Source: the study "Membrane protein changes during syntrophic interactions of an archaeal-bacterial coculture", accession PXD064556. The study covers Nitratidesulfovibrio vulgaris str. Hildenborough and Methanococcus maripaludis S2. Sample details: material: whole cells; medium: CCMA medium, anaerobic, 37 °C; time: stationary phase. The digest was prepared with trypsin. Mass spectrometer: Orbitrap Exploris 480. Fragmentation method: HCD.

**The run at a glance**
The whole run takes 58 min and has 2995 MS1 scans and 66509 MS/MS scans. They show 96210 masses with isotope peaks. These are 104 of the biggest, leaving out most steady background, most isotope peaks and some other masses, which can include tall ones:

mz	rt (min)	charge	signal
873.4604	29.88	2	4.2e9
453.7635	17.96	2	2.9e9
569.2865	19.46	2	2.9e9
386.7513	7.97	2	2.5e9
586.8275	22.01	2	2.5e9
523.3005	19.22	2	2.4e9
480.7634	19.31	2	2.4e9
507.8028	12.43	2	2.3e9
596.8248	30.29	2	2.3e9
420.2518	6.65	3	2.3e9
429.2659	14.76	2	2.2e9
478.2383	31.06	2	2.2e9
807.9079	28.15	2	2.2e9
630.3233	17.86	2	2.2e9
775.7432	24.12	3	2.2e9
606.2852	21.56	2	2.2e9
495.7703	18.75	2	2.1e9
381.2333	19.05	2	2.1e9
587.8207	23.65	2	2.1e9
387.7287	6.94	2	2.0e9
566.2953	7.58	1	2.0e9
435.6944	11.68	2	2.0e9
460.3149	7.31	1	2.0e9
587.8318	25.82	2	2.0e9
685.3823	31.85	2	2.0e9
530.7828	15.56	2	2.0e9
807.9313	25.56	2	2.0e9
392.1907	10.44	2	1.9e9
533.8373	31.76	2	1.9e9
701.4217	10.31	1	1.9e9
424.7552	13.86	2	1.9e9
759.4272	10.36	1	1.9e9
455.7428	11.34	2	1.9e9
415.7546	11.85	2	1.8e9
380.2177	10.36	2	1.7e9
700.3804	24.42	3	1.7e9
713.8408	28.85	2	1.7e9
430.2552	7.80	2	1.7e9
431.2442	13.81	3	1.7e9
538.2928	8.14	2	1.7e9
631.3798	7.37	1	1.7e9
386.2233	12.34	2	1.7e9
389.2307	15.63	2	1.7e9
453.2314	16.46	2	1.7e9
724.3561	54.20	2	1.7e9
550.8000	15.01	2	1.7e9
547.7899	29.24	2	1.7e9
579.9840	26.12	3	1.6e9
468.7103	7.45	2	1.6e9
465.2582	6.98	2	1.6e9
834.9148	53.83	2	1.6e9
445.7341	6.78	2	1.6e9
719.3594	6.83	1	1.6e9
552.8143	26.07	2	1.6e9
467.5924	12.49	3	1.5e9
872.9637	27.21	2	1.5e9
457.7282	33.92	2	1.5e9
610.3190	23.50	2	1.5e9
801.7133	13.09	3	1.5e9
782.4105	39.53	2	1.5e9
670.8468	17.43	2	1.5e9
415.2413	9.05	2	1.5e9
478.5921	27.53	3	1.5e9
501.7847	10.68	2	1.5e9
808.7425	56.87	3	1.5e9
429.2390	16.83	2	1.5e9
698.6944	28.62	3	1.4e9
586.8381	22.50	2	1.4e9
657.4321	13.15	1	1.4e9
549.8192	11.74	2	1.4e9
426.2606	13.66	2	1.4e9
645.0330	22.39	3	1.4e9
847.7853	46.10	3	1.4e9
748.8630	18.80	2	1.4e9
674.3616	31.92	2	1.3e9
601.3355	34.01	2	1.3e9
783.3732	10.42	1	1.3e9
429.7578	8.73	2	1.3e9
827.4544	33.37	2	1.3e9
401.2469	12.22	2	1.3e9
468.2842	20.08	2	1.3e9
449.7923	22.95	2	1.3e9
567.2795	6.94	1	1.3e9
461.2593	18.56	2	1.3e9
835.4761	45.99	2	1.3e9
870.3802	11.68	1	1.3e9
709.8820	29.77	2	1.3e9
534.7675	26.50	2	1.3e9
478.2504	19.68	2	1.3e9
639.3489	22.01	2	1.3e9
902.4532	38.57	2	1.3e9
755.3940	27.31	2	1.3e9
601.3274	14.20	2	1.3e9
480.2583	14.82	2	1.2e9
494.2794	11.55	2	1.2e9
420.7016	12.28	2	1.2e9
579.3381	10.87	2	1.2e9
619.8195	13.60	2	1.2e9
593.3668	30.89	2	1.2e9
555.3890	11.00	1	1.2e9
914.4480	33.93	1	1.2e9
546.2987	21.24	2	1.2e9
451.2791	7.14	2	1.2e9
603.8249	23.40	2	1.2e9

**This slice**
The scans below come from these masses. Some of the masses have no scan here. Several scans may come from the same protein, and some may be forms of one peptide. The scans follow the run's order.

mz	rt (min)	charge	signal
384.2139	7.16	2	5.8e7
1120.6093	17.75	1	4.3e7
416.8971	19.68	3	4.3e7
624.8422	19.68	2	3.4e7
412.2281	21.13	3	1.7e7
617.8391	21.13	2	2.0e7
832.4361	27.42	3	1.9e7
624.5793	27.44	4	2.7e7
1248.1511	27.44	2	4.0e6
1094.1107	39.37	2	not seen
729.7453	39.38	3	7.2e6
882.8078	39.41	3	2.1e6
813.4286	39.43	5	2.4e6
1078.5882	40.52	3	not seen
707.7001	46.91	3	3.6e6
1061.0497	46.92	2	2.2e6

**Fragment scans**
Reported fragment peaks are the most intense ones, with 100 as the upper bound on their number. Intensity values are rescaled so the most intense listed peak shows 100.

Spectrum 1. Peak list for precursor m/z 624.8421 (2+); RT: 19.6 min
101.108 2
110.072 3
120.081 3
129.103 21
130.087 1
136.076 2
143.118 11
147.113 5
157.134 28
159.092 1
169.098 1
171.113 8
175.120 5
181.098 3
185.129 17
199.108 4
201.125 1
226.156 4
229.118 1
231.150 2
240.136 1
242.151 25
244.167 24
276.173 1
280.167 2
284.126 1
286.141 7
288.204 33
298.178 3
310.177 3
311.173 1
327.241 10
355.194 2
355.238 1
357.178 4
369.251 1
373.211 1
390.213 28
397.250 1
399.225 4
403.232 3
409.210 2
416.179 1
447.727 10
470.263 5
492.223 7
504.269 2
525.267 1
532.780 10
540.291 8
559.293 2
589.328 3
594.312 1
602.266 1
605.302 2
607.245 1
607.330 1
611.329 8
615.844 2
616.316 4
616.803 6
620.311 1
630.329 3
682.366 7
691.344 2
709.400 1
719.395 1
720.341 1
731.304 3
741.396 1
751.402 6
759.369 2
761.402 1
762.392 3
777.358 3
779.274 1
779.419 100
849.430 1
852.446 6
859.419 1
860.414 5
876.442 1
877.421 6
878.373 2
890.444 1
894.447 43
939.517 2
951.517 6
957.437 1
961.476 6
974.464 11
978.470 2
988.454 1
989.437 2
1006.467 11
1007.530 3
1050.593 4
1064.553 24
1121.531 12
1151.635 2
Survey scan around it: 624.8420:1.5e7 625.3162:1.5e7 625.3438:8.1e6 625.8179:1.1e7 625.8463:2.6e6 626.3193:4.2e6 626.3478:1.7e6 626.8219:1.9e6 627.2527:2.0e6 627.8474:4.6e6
Peaks accounted for: y1 +R = 175.120 | y2 +I = 288.204 | y3 +D = 403.232 | y4 +H = 540.291 | y5 +A = 611.329 | y6 +A = 682.366 | y7 +P = 779.419 | y7²⁺ = 390.213 | y8 +D = 894.447 | y8²⁺ = 447.727 | y9 +I = 1007.530 | y9²⁺ = 504.269 | y10 +G = 1064.553 | y10²⁺ = 532.780 | y11²⁺ +L = 589.328 | b2 +AL = 185.129 | b3 +G = 242.151 | b4 +I = 355.238 | b5 +D = 470.263 | b10 = 961.476 | y7-H2O = 761.402 | y7-NH3 = 762.392 | y8-H2O = 876.442 | y8-NH3 = 877.421 | a2 = 157.134 | a4 = 327.241 | int. LG-CO = 143.118 | int. PA = 169.098 | int. LG = 171.113 | int. ID-CO = 201.125 | int. ID = 229.118 | int. PAA = 240.136 | int. DPA = 284.126 | int. GID = 286.141 | int. LGID = 399.225 | int. PAAHD = 492.223 | int. PAAHDI = 605.302 | immonium H = 110.072
Sequences that fit:
* ALGIDPAAHDIR	0.99
Another precursor seems to contribute: KFNTEAWEPK/2 at m/z 625.32, with y1 = 147.113 | y2 = 244.167 | b2 = 276.173 | y3 = 373.211 | y4 = 559.293 | y5 = 630.329 | b6 = 691.344 | y6 = 759.369 | y7 = 860.414 | y8 = 974.464 | b8 = 1006.467 | y9 = 1121.531

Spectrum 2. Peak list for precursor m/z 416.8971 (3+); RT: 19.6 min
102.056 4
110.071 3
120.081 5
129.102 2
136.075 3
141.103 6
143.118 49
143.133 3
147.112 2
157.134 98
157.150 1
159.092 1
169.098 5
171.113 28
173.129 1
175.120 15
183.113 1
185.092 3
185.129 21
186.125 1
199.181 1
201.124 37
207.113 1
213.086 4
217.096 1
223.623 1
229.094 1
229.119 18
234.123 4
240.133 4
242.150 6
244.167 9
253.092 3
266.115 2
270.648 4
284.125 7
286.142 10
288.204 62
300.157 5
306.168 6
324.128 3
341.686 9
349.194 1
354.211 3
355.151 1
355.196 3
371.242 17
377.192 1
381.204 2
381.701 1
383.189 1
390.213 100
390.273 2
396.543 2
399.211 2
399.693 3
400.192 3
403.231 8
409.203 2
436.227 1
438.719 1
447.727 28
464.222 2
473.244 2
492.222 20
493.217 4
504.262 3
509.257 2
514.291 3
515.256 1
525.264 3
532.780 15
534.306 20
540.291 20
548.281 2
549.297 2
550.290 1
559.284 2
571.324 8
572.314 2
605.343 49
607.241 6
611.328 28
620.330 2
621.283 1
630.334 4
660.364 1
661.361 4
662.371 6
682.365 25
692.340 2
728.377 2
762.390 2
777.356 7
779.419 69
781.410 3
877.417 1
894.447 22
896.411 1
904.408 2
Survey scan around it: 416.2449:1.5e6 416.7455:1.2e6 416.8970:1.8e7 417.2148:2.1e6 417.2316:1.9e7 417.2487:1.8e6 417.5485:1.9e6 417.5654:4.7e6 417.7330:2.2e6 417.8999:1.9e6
Same neutral mass as scan 1, at another charge and at about the same time. Recurring here: scan 1's y4, y5, y6, y7, y7²⁺, y8, y8²⁺ and y10²⁺.
Peaks accounted for: y1 +R = 175.120 | y2 +I = 288.204 | y3 +D = 403.231 | y4 +H = 540.291 | y4²⁺ = 270.648 | y5 +A = 611.328 | y5²⁺ = 306.168 | y6 +A = 682.365 | y6²⁺ = 341.686 | y7 +P = 779.419 | y7²⁺ = 390.213 | y8 +D = 894.447 | y8²⁺ = 447.727 | y10²⁺ +GI = 532.780 | b2 +AL = 185.129 | b3 +G = 242.150 | y7-NH3 = 762.390 | y7-H2O²⁺ = 381.204 | y7-NH3²⁺ = 381.701 | y8-NH3 = 877.417 | y8-H2O²⁺ = 438.719 | a2 = 157.134 | int. PA-CO = 141.103 | int. LG-CO = 143.118 | int. PA = 169.098 | int. LG = 171.113 | int. DP-CO = 185.092 | int. ID-CO = 201.124 | int. DP = 213.086 | int. ID = 229.119 | int. PAA = 240.133 | int. HD = 253.092 | int. DPA = 284.125 | int. GID = 286.142 | int. PAAH = 377.192 | int. PAAHD = 492.222 | immonium H = 110.071
Sequences that fit:
* ALGIDPAAHDIR	0.99

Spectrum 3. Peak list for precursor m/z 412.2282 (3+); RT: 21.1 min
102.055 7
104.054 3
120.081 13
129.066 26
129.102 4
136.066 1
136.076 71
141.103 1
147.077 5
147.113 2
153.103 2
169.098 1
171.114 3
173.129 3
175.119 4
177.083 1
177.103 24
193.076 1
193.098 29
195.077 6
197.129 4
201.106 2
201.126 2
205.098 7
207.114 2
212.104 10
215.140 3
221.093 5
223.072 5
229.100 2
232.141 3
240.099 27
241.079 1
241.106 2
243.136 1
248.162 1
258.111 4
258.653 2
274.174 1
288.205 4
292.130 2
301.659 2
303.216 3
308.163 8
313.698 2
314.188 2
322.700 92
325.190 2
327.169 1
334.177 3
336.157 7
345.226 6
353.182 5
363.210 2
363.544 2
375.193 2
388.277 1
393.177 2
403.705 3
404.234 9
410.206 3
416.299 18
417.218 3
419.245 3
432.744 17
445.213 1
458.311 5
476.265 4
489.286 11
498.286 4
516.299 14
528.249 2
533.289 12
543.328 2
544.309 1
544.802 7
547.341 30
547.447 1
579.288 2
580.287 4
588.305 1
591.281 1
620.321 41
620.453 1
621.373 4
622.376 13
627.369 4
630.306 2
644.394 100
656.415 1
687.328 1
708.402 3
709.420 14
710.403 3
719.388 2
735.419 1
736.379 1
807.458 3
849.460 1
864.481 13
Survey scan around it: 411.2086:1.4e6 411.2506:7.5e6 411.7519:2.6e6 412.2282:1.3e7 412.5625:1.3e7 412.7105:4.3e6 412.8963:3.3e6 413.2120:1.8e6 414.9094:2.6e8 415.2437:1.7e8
Peaks accounted for: y1 +K = 147.113 | y2 +R = 303.216 | y3 +L = 416.299 | y4 +M = 547.341 | y4²⁺ = 274.174 | y5 +P = 644.394 | y5²⁺ = 322.700 | y6 +Y = 807.458 | y6²⁺ = 404.234 | y7 +G = 864.481 | y7²⁺ = 432.744 | y8²⁺ +L = 489.286 | b2 +EQ = 258.111 | b5 +LGY = 591.281 | y1-H2O = 129.102 | y5-NH3 = 627.369 | y5-NH3²⁺ = 314.188 | y9-NH3²⁺ = 544.802 | b2-H2O = 240.099 | b3-H2O = 353.182 | b4-H2O = 410.206 | a1 = 102.055 | int. LG = 171.114 | int. GY-CO = 193.098 | int. PM-CO = 201.106 | int. GY = 221.093 | int. PM = 229.100 | int. LGY = 334.177 | int. PMLR = 498.286 | immonium M = 104.054 | immonium Y = 136.076
Sequences that fit:
* EQLGYPMLRK	0.99

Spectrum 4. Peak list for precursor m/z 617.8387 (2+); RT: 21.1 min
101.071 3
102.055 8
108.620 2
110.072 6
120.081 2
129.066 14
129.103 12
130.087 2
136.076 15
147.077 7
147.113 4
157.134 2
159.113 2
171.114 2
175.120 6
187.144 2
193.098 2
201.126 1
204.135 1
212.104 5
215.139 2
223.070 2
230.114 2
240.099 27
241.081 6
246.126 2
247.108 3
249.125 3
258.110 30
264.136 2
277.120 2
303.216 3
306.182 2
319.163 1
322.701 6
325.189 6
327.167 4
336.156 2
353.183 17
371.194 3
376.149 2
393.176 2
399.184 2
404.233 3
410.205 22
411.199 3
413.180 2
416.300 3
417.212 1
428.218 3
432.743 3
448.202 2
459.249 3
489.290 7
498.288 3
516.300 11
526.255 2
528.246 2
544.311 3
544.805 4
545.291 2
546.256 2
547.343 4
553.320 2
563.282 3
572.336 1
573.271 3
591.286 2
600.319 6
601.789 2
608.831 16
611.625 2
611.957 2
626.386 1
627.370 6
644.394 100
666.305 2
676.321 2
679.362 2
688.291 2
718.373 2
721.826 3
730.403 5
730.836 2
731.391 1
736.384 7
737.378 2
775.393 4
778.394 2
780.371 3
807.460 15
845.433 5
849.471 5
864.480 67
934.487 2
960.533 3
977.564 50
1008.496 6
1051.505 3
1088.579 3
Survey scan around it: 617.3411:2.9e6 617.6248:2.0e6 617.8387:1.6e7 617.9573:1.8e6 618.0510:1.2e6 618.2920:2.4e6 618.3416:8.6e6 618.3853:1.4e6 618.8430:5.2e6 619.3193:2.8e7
Same neutral mass as scan 3, in a different charge state and at about the same time. Shared peaks include that scan's y4, y5, y5²⁺, y6, y6²⁺, y7, y7²⁺ and y8²⁺.
Peaks accounted for: y1 +K = 147.113 | y2 +R = 303.216 | y3 +L = 416.300 | y4 +M = 547.343 | y5 +P = 644.394 | y5²⁺ = 322.701 | y6 +Y = 807.460 | y6²⁺ = 404.233 | y7 +G = 864.480 | y7²⁺ = 432.743 | y8 +L = 977.564 | y8²⁺ = 489.290 | y9²⁺ +Q = 553.320 | b2 +EQ = 258.110 | b3 +L = 371.194 | b4 +G = 428.218 | b5 +Y = 591.286 | y1-H2O = 129.103 | y1-NH3 = 130.087 | y5-NH3 = 627.370 | y8-NH3 = 960.533 | y9-NH3²⁺ = 544.805 | b2-H2O = 240.099 | b2-NH3 = 241.081 | b3-H2O = 353.183 | b4-H2O = 410.205 | b5-H2O = 573.271 | a1 = 102.055 | a2 = 230.114 | a5 = 563.282 | parent-H2O²⁺ = 608.831 | int. LG = 171.114 | int. PMLR = 498.288 | immonium Q = 101.071 | immonium Y = 136.076
Sequences that fit:
* EQLGYPMLRK	0.99
Another precursor seems to contribute: QYVEEGHYDGTIFHR/3 at m/z 617.62, with y1 = 175.120 | y3 = 459.249 | y4 = 572.336 | y6 = 730.403 | y7 = 845.433 | y8 = 1008.496

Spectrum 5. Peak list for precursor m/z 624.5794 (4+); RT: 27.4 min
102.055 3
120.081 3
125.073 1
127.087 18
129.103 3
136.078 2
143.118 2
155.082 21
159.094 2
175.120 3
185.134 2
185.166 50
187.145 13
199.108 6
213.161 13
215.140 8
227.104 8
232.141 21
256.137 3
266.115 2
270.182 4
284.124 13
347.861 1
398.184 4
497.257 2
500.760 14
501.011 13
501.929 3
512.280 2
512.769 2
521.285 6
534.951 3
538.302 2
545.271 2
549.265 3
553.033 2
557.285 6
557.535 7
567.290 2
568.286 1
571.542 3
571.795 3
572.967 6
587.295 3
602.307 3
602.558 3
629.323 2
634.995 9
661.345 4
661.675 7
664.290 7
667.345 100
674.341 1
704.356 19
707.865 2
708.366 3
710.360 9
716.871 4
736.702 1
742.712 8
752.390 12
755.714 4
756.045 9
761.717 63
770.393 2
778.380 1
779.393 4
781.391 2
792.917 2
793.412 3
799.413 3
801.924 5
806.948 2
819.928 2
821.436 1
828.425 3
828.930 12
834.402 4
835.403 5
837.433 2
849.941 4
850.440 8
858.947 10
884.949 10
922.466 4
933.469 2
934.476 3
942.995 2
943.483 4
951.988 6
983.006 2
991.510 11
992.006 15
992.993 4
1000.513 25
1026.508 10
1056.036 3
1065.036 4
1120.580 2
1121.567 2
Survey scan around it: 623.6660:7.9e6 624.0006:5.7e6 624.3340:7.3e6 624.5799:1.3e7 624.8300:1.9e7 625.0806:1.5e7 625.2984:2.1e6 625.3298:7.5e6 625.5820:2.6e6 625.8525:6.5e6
Peaks accounted for: y1 +R = 175.120 | y2 +G = 232.141 | y5 +PTD = 545.271 | y9²⁺ = 521.285 | y9³⁺ = 347.861 | y12²⁺ +YVE = 716.871 | y13²⁺ +A = 752.390 | y13³⁺ = 501.929 | y14²⁺ +V = 801.924 | y14³⁺ = 534.951 | y15²⁺ +N = 858.947 | y15³⁺ = 572.967 | y16²⁺ +W = 951.988 | y16³⁺ = 634.995 | y17²⁺ +P = 1000.513 | y17³⁺ = 667.345 | y18²⁺ +E = 1065.036 | y18³⁺ = 710.360 | y19³⁺ +P = 742.712 | y19⁴⁺ = 557.285 | y20³⁺ +G = 761.717 | y20⁴⁺ = 571.542 | y21³⁺ +I = 799.413 | b2 +VI = 213.161 | b3 +G = 270.182 | y9-H2O²⁺ = 512.280 | y9-NH3²⁺ = 512.769 | y12-H2O²⁺ = 707.865 | y14-H2O²⁺ = 792.917 | y14-NH3²⁺ = 793.412 | y15-H2O²⁺ = 849.941 | y15-NH3²⁺ = 850.440 | y17-H2O²⁺ = 991.510 | y17-NH3²⁺ = 992.006 | y18-H2O²⁺ = 1056.036 | a2 = 185.166 | int. GP-CO = 127.087 | int. GP = 155.082 | int. PT = 199.108 | int. PE = 227.104 | int. GPE-H2O = 266.115 | int. GPE = 284.124 | int. PWN = 398.184 | int. PWNV = 497.257 | immonium E = 102.055 | immonium Y = 136.078 | immonium W = 159.094 | y19⁴⁺ 13C = 557.535 | y20⁴⁺ 13C = 571.795 | y12-H2O²⁺ 13C = 708.366
Sequences that fit:
* VIGPEPWNVAYVEPSRRPTDGR	0.98
Another precursor seems to contribute: TLVELGHSVVGIDSTEGR/3 at m/z 623.67, with b2 = 215.140 | y5 = 549.265 | y6 = 664.290 | y8 = 834.402 | y9 = 933.469

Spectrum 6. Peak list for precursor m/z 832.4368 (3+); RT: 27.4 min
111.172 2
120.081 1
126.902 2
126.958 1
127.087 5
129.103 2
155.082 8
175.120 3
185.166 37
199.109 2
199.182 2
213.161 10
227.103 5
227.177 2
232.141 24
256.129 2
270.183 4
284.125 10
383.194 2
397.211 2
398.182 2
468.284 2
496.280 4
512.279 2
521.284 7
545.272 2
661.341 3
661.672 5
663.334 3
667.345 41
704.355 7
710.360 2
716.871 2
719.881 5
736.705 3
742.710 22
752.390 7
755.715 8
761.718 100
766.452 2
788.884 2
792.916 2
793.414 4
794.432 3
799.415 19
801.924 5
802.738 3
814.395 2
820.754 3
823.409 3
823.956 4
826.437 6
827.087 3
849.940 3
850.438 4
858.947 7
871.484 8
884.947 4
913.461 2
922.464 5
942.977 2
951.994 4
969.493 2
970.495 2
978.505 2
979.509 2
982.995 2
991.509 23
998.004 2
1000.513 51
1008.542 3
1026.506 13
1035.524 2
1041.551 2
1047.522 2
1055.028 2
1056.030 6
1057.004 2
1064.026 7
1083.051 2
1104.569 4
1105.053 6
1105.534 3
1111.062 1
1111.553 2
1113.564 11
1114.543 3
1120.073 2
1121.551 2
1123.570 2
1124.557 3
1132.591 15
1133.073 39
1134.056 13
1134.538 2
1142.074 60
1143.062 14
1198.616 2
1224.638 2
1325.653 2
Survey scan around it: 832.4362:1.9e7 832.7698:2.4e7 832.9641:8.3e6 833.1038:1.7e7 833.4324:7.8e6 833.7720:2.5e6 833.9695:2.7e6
Same neutral mass as scan 5, in a different charge state and at about the same time. The peaks in common include scan 5's y13²⁺, y14²⁺, y15²⁺, y16²⁺, y17²⁺, y19³⁺, y20³⁺ and y21³⁺.
Peaks accounted for: y1 +R = 175.120 | y2 +G = 232.141 | y5 +PTD = 545.272 | y9 = 1041.551 | y9²⁺ = 521.284 | y12²⁺ +YVE = 716.871 | y13²⁺ +A = 752.390 | y14²⁺ +V = 801.924 | y15²⁺ +N = 858.947 | y16²⁺ +W = 951.994 | y17²⁺ +P = 1000.513 | y19²⁺ +PE = 1113.564 | y19³⁺ = 742.710 | y20²⁺ +G = 1142.074 | y20³⁺ = 761.718 | y21²⁺ +I = 1198.616 | y21³⁺ = 799.415 | b2 +VI = 213.161 | b3 +G = 270.183 | b5 +PE = 496.280 | b20²⁺ = 1132.591 | y9-H2O²⁺ = 512.279 | y14-H2O²⁺ = 792.916 | y14-NH3²⁺ = 793.414 | y15-H2O²⁺ = 849.940 | y15-NH3²⁺ = 850.438 | y16-H2O²⁺ = 942.977 | y17-H2O²⁺ = 991.509 | y18-H2O²⁺ = 1056.030 | y19-NH3²⁺ = 1105.053 | y20-H2O²⁺ = 1133.073 | b20-H2O²⁺ = 1123.570 | a2 = 185.166 | a5 = 468.284 | parent-H2O³⁺ = 826.437 | int. GP-CO = 127.087 | int. GP = 155.082 | int. PT = 199.109 | int. PE = 227.103 | int. GPE = 284.125 | int. IGPE = 397.211 | int. PWN = 398.182
Sequences that fit:
* VIGPEPWNVAYVEPSRRPTDGR	0.99

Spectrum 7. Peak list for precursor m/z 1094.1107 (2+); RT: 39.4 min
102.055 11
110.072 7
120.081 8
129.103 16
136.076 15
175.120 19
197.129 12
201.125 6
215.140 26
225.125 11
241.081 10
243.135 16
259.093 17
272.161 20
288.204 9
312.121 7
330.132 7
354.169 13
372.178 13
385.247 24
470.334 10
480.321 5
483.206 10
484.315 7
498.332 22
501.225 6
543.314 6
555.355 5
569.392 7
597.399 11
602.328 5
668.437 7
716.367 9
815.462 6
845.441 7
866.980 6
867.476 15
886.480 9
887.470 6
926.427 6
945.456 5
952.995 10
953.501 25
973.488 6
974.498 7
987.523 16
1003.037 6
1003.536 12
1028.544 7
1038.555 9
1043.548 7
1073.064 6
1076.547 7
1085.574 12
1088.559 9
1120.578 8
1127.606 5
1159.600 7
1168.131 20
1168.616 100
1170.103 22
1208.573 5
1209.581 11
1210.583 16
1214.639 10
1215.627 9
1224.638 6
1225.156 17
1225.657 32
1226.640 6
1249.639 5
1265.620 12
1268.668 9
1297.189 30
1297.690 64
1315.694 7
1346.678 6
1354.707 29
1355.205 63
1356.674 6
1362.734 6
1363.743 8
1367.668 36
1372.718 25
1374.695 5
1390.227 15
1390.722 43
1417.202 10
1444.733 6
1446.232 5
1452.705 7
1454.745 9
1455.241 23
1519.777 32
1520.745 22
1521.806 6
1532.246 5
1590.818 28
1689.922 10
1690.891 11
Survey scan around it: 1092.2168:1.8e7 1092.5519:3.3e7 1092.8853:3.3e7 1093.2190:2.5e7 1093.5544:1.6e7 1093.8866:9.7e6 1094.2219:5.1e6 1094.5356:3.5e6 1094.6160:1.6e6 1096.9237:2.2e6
Peaks accounted for: y5 = 543.314 | y9 = 1028.544 | y10 +V = 1127.606 | y11 +S = 1214.639 | y12 +T = 1315.694 | y13 +G = 1372.718 | y14 +F = 1519.777 | y15 +A = 1590.818 | y16²⁺ +V = 845.441 | b3 +TGI = 272.161 | b4 +L = 385.247 | b5 +L = 498.332 | b6 +V = 597.399 | b7 +A = 668.437 | y1-H2O = 129.103 | y12-H2O = 1297.690 | y13-H2O = 1354.707 | b5-H2O = 480.321 | a5 = 470.334 | int. EEA-H2O = 312.121 | int. EEA = 330.132 | immonium E = 102.055 | immonium F = 120.081
Sequences that fit:
* TGILLVAFGTSVEEARPALDK	0.98
Another precursor seems to contribute: ELEEADGSLPYAVGDRVDLYVTAVNGQEIR/3 at m/z 1093.55, with y1 = 175.120 | b2 = 243.135 | y2 = 288.204 | b3 = 372.178 | b4 = 501.225 | y5 = 602.328 | y6 = 716.367 | y8 = 886.480 | y9 = 987.523 | y12 = 1362.734

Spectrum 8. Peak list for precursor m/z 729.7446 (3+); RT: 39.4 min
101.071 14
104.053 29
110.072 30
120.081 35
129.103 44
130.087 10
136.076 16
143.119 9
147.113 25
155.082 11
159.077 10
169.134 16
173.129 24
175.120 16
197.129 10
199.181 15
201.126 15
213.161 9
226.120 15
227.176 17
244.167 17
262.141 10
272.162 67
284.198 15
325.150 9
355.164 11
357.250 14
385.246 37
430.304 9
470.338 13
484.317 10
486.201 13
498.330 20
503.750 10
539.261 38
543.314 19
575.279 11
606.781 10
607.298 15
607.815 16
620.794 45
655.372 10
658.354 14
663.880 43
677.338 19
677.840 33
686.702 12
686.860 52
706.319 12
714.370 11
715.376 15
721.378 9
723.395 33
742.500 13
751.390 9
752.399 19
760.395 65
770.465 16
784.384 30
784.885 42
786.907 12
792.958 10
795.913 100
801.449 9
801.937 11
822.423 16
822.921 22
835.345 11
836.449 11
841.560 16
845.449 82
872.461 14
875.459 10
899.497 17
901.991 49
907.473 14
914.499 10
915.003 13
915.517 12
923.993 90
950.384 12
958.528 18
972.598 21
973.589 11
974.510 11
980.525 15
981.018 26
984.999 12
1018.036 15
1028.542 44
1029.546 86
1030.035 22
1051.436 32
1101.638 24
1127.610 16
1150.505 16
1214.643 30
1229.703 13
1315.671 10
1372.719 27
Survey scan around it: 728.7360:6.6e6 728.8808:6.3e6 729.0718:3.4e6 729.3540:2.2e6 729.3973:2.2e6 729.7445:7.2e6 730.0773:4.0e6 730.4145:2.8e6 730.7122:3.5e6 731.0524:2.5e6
The same neutral mass as scan 7, in a different charge state and at about the same time. Shared peaks include scan 7's b4, b5, y5, y9, y10, y11, y13 and y16²⁺.
Peaks accounted for: y1 +K = 147.113 | y2 +D = 262.141 | y5 +PAL = 543.314 | y8 +EAR = 899.497 | y9 +E = 1028.542 | y10 +V = 1127.610 | y11 +S = 1214.643 | y12²⁺ +T = 658.354 | y13 +G = 1372.719 | y13²⁺ = 686.860 | y14²⁺ +F = 760.395 | y15²⁺ +A = 795.913 | y16²⁺ +V = 845.449 | y17²⁺ +L = 901.991 | y18²⁺ +L = 958.528 | b2 +TG = 159.077 | b3 +I = 272.162 | b4 +L = 385.246 | b5 +L = 498.330 | y1-H2O = 129.103 | y1-NH3 = 130.087 | y14-H2O²⁺ = 751.390 | y15-H2O²⁺ = 786.907 | y16-H2O²⁺ = 836.449 | a3 = 244.167 | a4 = 357.250 | a5 = 470.338 | int. GIL = 284.198 | immonium F = 120.081
Sequences that fit:
* TGILLVAFGTSVEEARPALDK	0.99
Another precursor seems to contribute: MPQEMVQALGLIK/2 at m/z 729.40, with y4 = 430.304 | b4 = 486.201 | y8 = 841.560 | y9 = 972.598 | y10 = 1101.638 | y11 = 1229.703

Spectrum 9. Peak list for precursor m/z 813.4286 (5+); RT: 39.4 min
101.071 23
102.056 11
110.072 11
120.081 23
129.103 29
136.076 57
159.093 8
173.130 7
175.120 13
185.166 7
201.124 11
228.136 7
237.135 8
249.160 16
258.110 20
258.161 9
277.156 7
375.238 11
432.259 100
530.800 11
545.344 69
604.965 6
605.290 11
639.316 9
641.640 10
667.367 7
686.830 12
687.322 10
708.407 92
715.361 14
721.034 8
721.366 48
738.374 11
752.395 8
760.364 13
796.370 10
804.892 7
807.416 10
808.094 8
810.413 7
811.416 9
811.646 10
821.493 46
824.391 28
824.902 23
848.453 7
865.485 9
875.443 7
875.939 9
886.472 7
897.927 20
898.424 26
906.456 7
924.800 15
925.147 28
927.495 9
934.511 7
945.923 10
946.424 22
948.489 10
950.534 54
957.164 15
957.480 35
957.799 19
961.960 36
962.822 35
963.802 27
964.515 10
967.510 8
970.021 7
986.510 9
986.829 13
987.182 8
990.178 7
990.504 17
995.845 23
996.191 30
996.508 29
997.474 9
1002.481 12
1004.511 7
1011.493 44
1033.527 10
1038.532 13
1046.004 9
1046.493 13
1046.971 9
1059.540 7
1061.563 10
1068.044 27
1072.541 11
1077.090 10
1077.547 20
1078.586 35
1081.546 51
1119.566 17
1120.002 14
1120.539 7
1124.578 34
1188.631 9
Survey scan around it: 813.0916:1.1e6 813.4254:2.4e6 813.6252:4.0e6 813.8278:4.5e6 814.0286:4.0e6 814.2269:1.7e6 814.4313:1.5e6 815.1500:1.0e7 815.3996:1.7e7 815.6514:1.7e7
Peaks accounted for: y1 +R = 175.120 | y3 +SL = 375.238 | y4 +G = 432.259 | y5 +L = 545.344 | y6 +Y = 708.407 | y7 +L = 821.493 | y8 +E = 950.534 | y9 +Q = 1078.586 | y13²⁺ = 752.395 | b10²⁺ = 605.290 | b11²⁺ +Y = 686.830 | b12²⁺ +F = 760.364 | b13²⁺ +Q = 824.391 | b14²⁺ +F = 897.927 | b15²⁺ +Q = 961.960 | b15³⁺ = 641.640 | b16²⁺ +V = 1011.493 | b17²⁺ +I = 1068.044 | b18²⁺ +L = 1124.578 | b19²⁺ +K = 1188.631 | b22³⁺ +PSP = 886.472 | b23³⁺ +D = 924.800 | b24³⁺ +N = 962.822 | b25³⁺ +V = 995.845 | b26³⁺ +Q = 1038.532 | b27³⁺ +E = 1081.546 | y9-NH3 = 1061.563 | y9-H2O²⁺ = 530.800 | b16-H2O²⁺ = 1002.481 | int. SL-CO = 173.130 | int. SL = 201.124 | int. QV = 228.136 | int. LY-CO = 249.160 | int. QE = 258.110 | int. LY = 277.156 | immonium Q = 101.071 | immonium E = 102.056 | immonium H = 110.072 | immonium F = 120.081 | immonium Y = 136.076 | b14²⁺ 13C = 898.424
Sequences that fit:
* YGENPNRLQHYFQFQVILKPSPDNVQELYLGSLR	0.99

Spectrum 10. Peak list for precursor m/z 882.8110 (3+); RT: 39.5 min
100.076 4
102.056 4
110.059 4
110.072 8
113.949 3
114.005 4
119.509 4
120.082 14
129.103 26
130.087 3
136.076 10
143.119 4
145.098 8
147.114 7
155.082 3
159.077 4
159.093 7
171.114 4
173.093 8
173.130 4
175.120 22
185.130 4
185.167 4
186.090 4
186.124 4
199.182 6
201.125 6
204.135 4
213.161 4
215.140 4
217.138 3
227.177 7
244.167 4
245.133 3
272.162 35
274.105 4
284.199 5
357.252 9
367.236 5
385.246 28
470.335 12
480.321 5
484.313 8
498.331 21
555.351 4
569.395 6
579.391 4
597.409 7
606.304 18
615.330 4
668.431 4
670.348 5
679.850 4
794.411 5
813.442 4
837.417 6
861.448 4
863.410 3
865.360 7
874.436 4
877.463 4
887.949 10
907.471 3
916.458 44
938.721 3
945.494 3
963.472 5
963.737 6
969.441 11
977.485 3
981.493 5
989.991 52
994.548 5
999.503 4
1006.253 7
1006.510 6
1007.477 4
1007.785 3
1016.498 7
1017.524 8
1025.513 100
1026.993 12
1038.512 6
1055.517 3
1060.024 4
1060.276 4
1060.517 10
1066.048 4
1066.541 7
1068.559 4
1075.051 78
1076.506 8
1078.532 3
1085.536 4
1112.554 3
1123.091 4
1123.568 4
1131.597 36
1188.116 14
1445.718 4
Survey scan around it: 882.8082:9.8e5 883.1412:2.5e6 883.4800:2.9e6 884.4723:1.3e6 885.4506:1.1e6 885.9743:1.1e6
Relative to scan 8, this peptide measures about 459.20 Da heavier. Shared peaks include scan 8's b2, b3, b4 and b5. Shifted by that mass, divided by the ion's charge: that scan's y1 to 606.304 (y5 here), y12²⁺ to 887.949 (y16²⁺ here), y13²⁺ to 916.458 (y17²⁺ here), y14²⁺ to 989.991 (y18²⁺ here), y15²⁺ to 1025.513 (y19²⁺ here).
Peaks accounted for: y1 +R = 175.120 | y5 = 606.304 | y11²⁺ = 615.330 | y12²⁺ +E = 679.850 | y15²⁺ +SVE = 837.417 | y16²⁺ +T = 887.949 | y17²⁺ +G = 916.458 | y18²⁺ +F = 989.991 | y19²⁺ +A = 1025.513 | y20²⁺ +V = 1075.051 | y21²⁺ +L = 1131.597 | y22²⁺ +L = 1188.116 | b2 +TG = 159.077 | b3 +I = 272.162 | b4 +L = 385.246 | b5 +L = 498.331 | b6 +V = 597.409 | b7 +A = 668.431 | y19-H2O²⁺ = 1016.498 | y20-H2O²⁺ = 1066.048 | y20-NH3²⁺ = 1066.541 | b4-H2O = 367.236 | b5-H2O = 480.321 | b6-H2O = 579.391 | a3 = 244.167 | a4 = 357.252 | a5 = 470.335 | int. GI-CO = 143.119 | int. GI = 171.114 | int. AL = 185.130 | int. LV-CO = 185.167 | int. IL-CO = 199.182 | int. LV = 213.161 | int. IL = 227.177 | int. GIL = 284.199 | immonium E = 102.056 | immonium F = 120.082
Sequences that fit:
* TGILLVAFGTSVEEARPALDKMGDR	0.99

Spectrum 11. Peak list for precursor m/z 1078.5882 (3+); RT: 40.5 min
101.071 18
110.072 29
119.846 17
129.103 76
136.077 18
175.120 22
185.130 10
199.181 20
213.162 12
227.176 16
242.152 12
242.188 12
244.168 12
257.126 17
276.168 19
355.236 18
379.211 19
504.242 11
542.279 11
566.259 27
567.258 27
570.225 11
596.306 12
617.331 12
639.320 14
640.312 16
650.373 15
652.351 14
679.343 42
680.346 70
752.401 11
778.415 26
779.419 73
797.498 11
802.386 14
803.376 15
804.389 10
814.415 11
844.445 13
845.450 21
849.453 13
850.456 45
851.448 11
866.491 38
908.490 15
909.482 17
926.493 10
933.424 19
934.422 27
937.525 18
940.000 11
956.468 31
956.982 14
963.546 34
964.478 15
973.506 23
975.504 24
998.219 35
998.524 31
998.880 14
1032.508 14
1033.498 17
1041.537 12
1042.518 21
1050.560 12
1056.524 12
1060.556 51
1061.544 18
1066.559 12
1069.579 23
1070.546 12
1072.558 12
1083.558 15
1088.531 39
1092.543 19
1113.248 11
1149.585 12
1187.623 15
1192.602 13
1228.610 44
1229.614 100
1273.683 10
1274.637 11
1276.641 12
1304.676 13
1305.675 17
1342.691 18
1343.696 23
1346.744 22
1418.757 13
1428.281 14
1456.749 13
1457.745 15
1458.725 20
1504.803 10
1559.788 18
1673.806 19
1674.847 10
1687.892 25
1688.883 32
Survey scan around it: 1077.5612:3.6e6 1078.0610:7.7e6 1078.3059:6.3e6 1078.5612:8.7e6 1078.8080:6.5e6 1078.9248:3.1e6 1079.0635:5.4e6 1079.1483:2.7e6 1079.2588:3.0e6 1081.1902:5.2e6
Peaks accounted for: y1 +R = 175.120 | y13²⁺ = 752.401 | y15 +PS = 1687.892 | y15²⁺ = 844.445 | y16²⁺ +K = 908.490 | b2 +LQ = 242.152 | b3 +H = 379.211 | b4 +Y = 542.279 | b7 +FQF = 964.478 | b8 +Q = 1092.543 | b9²⁺ +V = 596.306 | b10 +I = 1304.676 | y11-H2O = 1273.683 | y24-H2O²⁺ = 1418.757 | b18-NH3²⁺ = 1069.579 | immonium Q = 101.071 | immonium H = 110.072 | immonium Y = 136.077 | b10 13C = 1305.675 | y15 13C = 1688.883
Sequences that fit:
* LQHYFQFQVILKPSPDNVQELYLGSLR picked at isotope +1	0.65
* LQHYFQFQ[+0.9840]VILKPSPDNVQELYLGSLR	0.20
Either deamidation, or the instrument picked a heavier isotope.

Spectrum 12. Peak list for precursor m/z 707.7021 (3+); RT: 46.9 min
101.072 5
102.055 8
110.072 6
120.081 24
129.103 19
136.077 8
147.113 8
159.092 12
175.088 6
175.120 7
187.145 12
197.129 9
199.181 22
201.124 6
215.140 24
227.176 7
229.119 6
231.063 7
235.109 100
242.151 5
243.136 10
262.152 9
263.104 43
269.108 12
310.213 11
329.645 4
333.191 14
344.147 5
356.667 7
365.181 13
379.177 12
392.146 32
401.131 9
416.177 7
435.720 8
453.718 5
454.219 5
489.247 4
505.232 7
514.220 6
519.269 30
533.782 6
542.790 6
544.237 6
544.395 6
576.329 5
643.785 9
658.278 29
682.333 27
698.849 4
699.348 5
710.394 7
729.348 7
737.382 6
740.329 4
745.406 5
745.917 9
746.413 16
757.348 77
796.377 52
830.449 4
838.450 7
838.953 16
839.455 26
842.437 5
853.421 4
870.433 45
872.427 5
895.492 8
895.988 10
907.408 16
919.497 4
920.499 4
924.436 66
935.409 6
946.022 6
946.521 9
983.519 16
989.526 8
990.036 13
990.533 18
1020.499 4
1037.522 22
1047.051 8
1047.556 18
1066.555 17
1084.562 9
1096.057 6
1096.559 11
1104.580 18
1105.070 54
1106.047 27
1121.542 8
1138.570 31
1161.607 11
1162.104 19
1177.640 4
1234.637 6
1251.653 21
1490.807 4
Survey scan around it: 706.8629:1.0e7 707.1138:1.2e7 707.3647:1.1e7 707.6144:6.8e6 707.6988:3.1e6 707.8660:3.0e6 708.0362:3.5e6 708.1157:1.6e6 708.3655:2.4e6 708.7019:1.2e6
Peaks accounted for: y1 +R = 175.120 | y2 +S = 262.152 | y3 +A = 333.191 | y4 +W = 519.269 | y5 +Y = 682.333 | y6 +N = 796.377 | y7 +Q = 924.436 | y8 +L = 1037.522 | y9 +T = 1138.570 | y10 +L = 1251.653 | b2 +MH = 269.108 | b3 +F = 416.177 | b4 +Q = 544.237 | b5 +N = 658.278 | b5²⁺ = 329.645 | b6 +V = 757.348 | b6²⁺ = 379.177 | b7 +I = 870.433 | b7²⁺ = 435.720 | b8 +L = 983.519 | b9 +T = 1084.562 | b9²⁺ = 542.790 | y7-NH3 = 907.408 | y7-H2O²⁺ = 453.718 | y8-NH3 = 1020.499 | y9-NH3 = 1121.542 | y10-NH3 = 1234.637 | b6-NH3 = 740.329 | b9-H2O = 1066.555 | b9-H2O²⁺ = 533.782 | a6 = 729.348 | a7 = 842.437 | int. LT-CO = 187.145 | int. LT-H2O = 197.129 | int. IL-CO = 199.181 | int. LT = 215.140 | int. IL = 227.176 | int. LQ = 242.151 | int. FQNV = 489.247 | immonium Q = 101.072 | immonium H = 110.072 | immonium F = 120.081 | immonium Y = 136.077 | immonium W = 159.092 | y7-H2O²⁺ 13C = 454.219
Sequences that fit:
* MHFQNVILTLQNYWASR	0.99
Another precursor seems to contribute: DFELIDDSTLWALEKEMEDRLKK/4 at m/z 706.86, with y1 = 147.113 | b2 = 263.104 | b3 = 392.146 | b4 = 505.232 | y4 = 544.395 | b8 = 935.409

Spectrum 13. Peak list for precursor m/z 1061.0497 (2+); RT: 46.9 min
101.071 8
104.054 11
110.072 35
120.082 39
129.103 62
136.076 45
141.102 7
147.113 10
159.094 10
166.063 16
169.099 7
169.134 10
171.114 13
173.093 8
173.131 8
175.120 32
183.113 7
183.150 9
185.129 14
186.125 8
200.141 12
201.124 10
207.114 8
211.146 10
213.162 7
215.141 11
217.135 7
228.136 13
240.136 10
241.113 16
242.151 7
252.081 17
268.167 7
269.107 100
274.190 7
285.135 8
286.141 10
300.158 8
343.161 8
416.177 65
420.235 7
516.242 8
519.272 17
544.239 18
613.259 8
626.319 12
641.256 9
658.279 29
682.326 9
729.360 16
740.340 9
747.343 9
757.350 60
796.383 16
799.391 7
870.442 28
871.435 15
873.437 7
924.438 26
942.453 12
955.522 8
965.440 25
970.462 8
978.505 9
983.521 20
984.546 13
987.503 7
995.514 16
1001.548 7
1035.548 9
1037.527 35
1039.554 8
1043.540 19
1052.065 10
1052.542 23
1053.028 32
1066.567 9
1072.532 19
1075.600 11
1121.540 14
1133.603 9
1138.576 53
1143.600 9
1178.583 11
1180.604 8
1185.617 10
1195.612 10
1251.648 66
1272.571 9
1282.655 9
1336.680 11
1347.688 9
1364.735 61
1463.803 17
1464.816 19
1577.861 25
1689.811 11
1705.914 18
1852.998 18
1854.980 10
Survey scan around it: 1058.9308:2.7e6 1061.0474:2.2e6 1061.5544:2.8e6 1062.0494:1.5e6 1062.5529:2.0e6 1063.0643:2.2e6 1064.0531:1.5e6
Same neutral mass as scan 12, in a different charge state and at about the same time. The peaks in common include scan 12's y1, y4, y5, y6, y7, y8, y9 and y10.
Peaks accounted for: y1 +R = 175.120 | y4 +WAS = 519.272 | y5 +Y = 682.326 | y6 +N = 796.383 | y7 +Q = 924.438 | y8 +L = 1037.527 | y9 +T = 1138.576 | y10 +L = 1251.648 | y10²⁺ = 626.319 | y11 +I = 1364.735 | y12 +V = 1463.803 | y13 +N = 1577.861 | y14 +Q = 1705.914 | y15 +F = 1852.998 | y16²⁺ +H = 995.514 | b2 +MH = 269.107 | b3 +F = 416.177 | b4 +Q = 544.239 | b5 +N = 658.279 | b6 +V = 757.350 | b7 +I = 870.442 | b8 +L = 983.521 | y9-NH3 = 1121.540 | y11-NH3 = 1347.688 | b5-NH3 = 641.256 | b9-H2O = 1066.567 | b10-NH3 = 1180.604 | a2 = 241.113 | a4 = 516.242 | a6 = 729.360 | a8 = 955.522 | parent-NH3²⁺ = 1052.542 | int. VI = 213.162 | int. LT = 215.141 | int. LQ = 242.151 | int. HF = 285.135 | immonium Q = 101.071 | immonium M = 104.054 | immonium H = 110.072 | immonium F = 120.082 | immonium Y = 136.076 | immonium W = 159.094 | y12 13C = 1464.816
Sequences that fit:
* MHFQNVILTLQNYWASR	0.99

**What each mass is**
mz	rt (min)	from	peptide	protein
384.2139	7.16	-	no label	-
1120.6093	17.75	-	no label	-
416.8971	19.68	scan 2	ALGIDPAAHDIR	glyQ
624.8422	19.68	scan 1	ALGIDPAAHDIR	glyQ
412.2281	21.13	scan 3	EQLGYPMLRK	glyQ
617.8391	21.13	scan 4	EQLGYPMLRK	glyQ
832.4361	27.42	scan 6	VIGPEPWNVAYVEPSRRPTDGR	glyQ
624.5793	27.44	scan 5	VIGPEPWNVAYVEPSRRPTDGR	glyQ
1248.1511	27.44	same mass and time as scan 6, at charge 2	VIGPEPWNVAYVEPSRRPTDGR	glyQ
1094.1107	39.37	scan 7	TGILLVAFGTSVEEARPALDK	cbiKp
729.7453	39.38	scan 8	TGILLVAFGTSVEEARPALDK	cbiKp
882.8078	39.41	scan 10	TGILLVAFGTSVEEARPALDKMGDR	cbiKp
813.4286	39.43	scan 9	YGENPNRLQHYFQFQVILKPSPDNVQELYLGSLR	glyQ
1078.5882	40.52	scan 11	LQHYFQFQVILKPSPDNVQELYLGSLR picked at isotope +1 (uncertain)	glyQ
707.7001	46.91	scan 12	MHFQNVILTLQNYWASR	glyQ
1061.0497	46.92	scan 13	MHFQNVILTLQNYWASR	glyQ

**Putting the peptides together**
- Scans 1, 2, 3, 4, 5, 6, 9, 11, 12 and 13: 6 peptides of Glycine--tRNA ligase alpha subunit (glyQ, Q72AU2, Nitratidesulfovibrio vulgaris). These scans cover residues 1-17, 42-109 and 280-289 of its 289 residues.
- Scans 7, 8 and 10: 2 peptides of Sirohydrochlorin cobaltochelatase CbiKP (cbiKp, Q72EC8, Nitratidesulfovibrio vulgaris). These scans cover residues 38-62 of its 297 residues.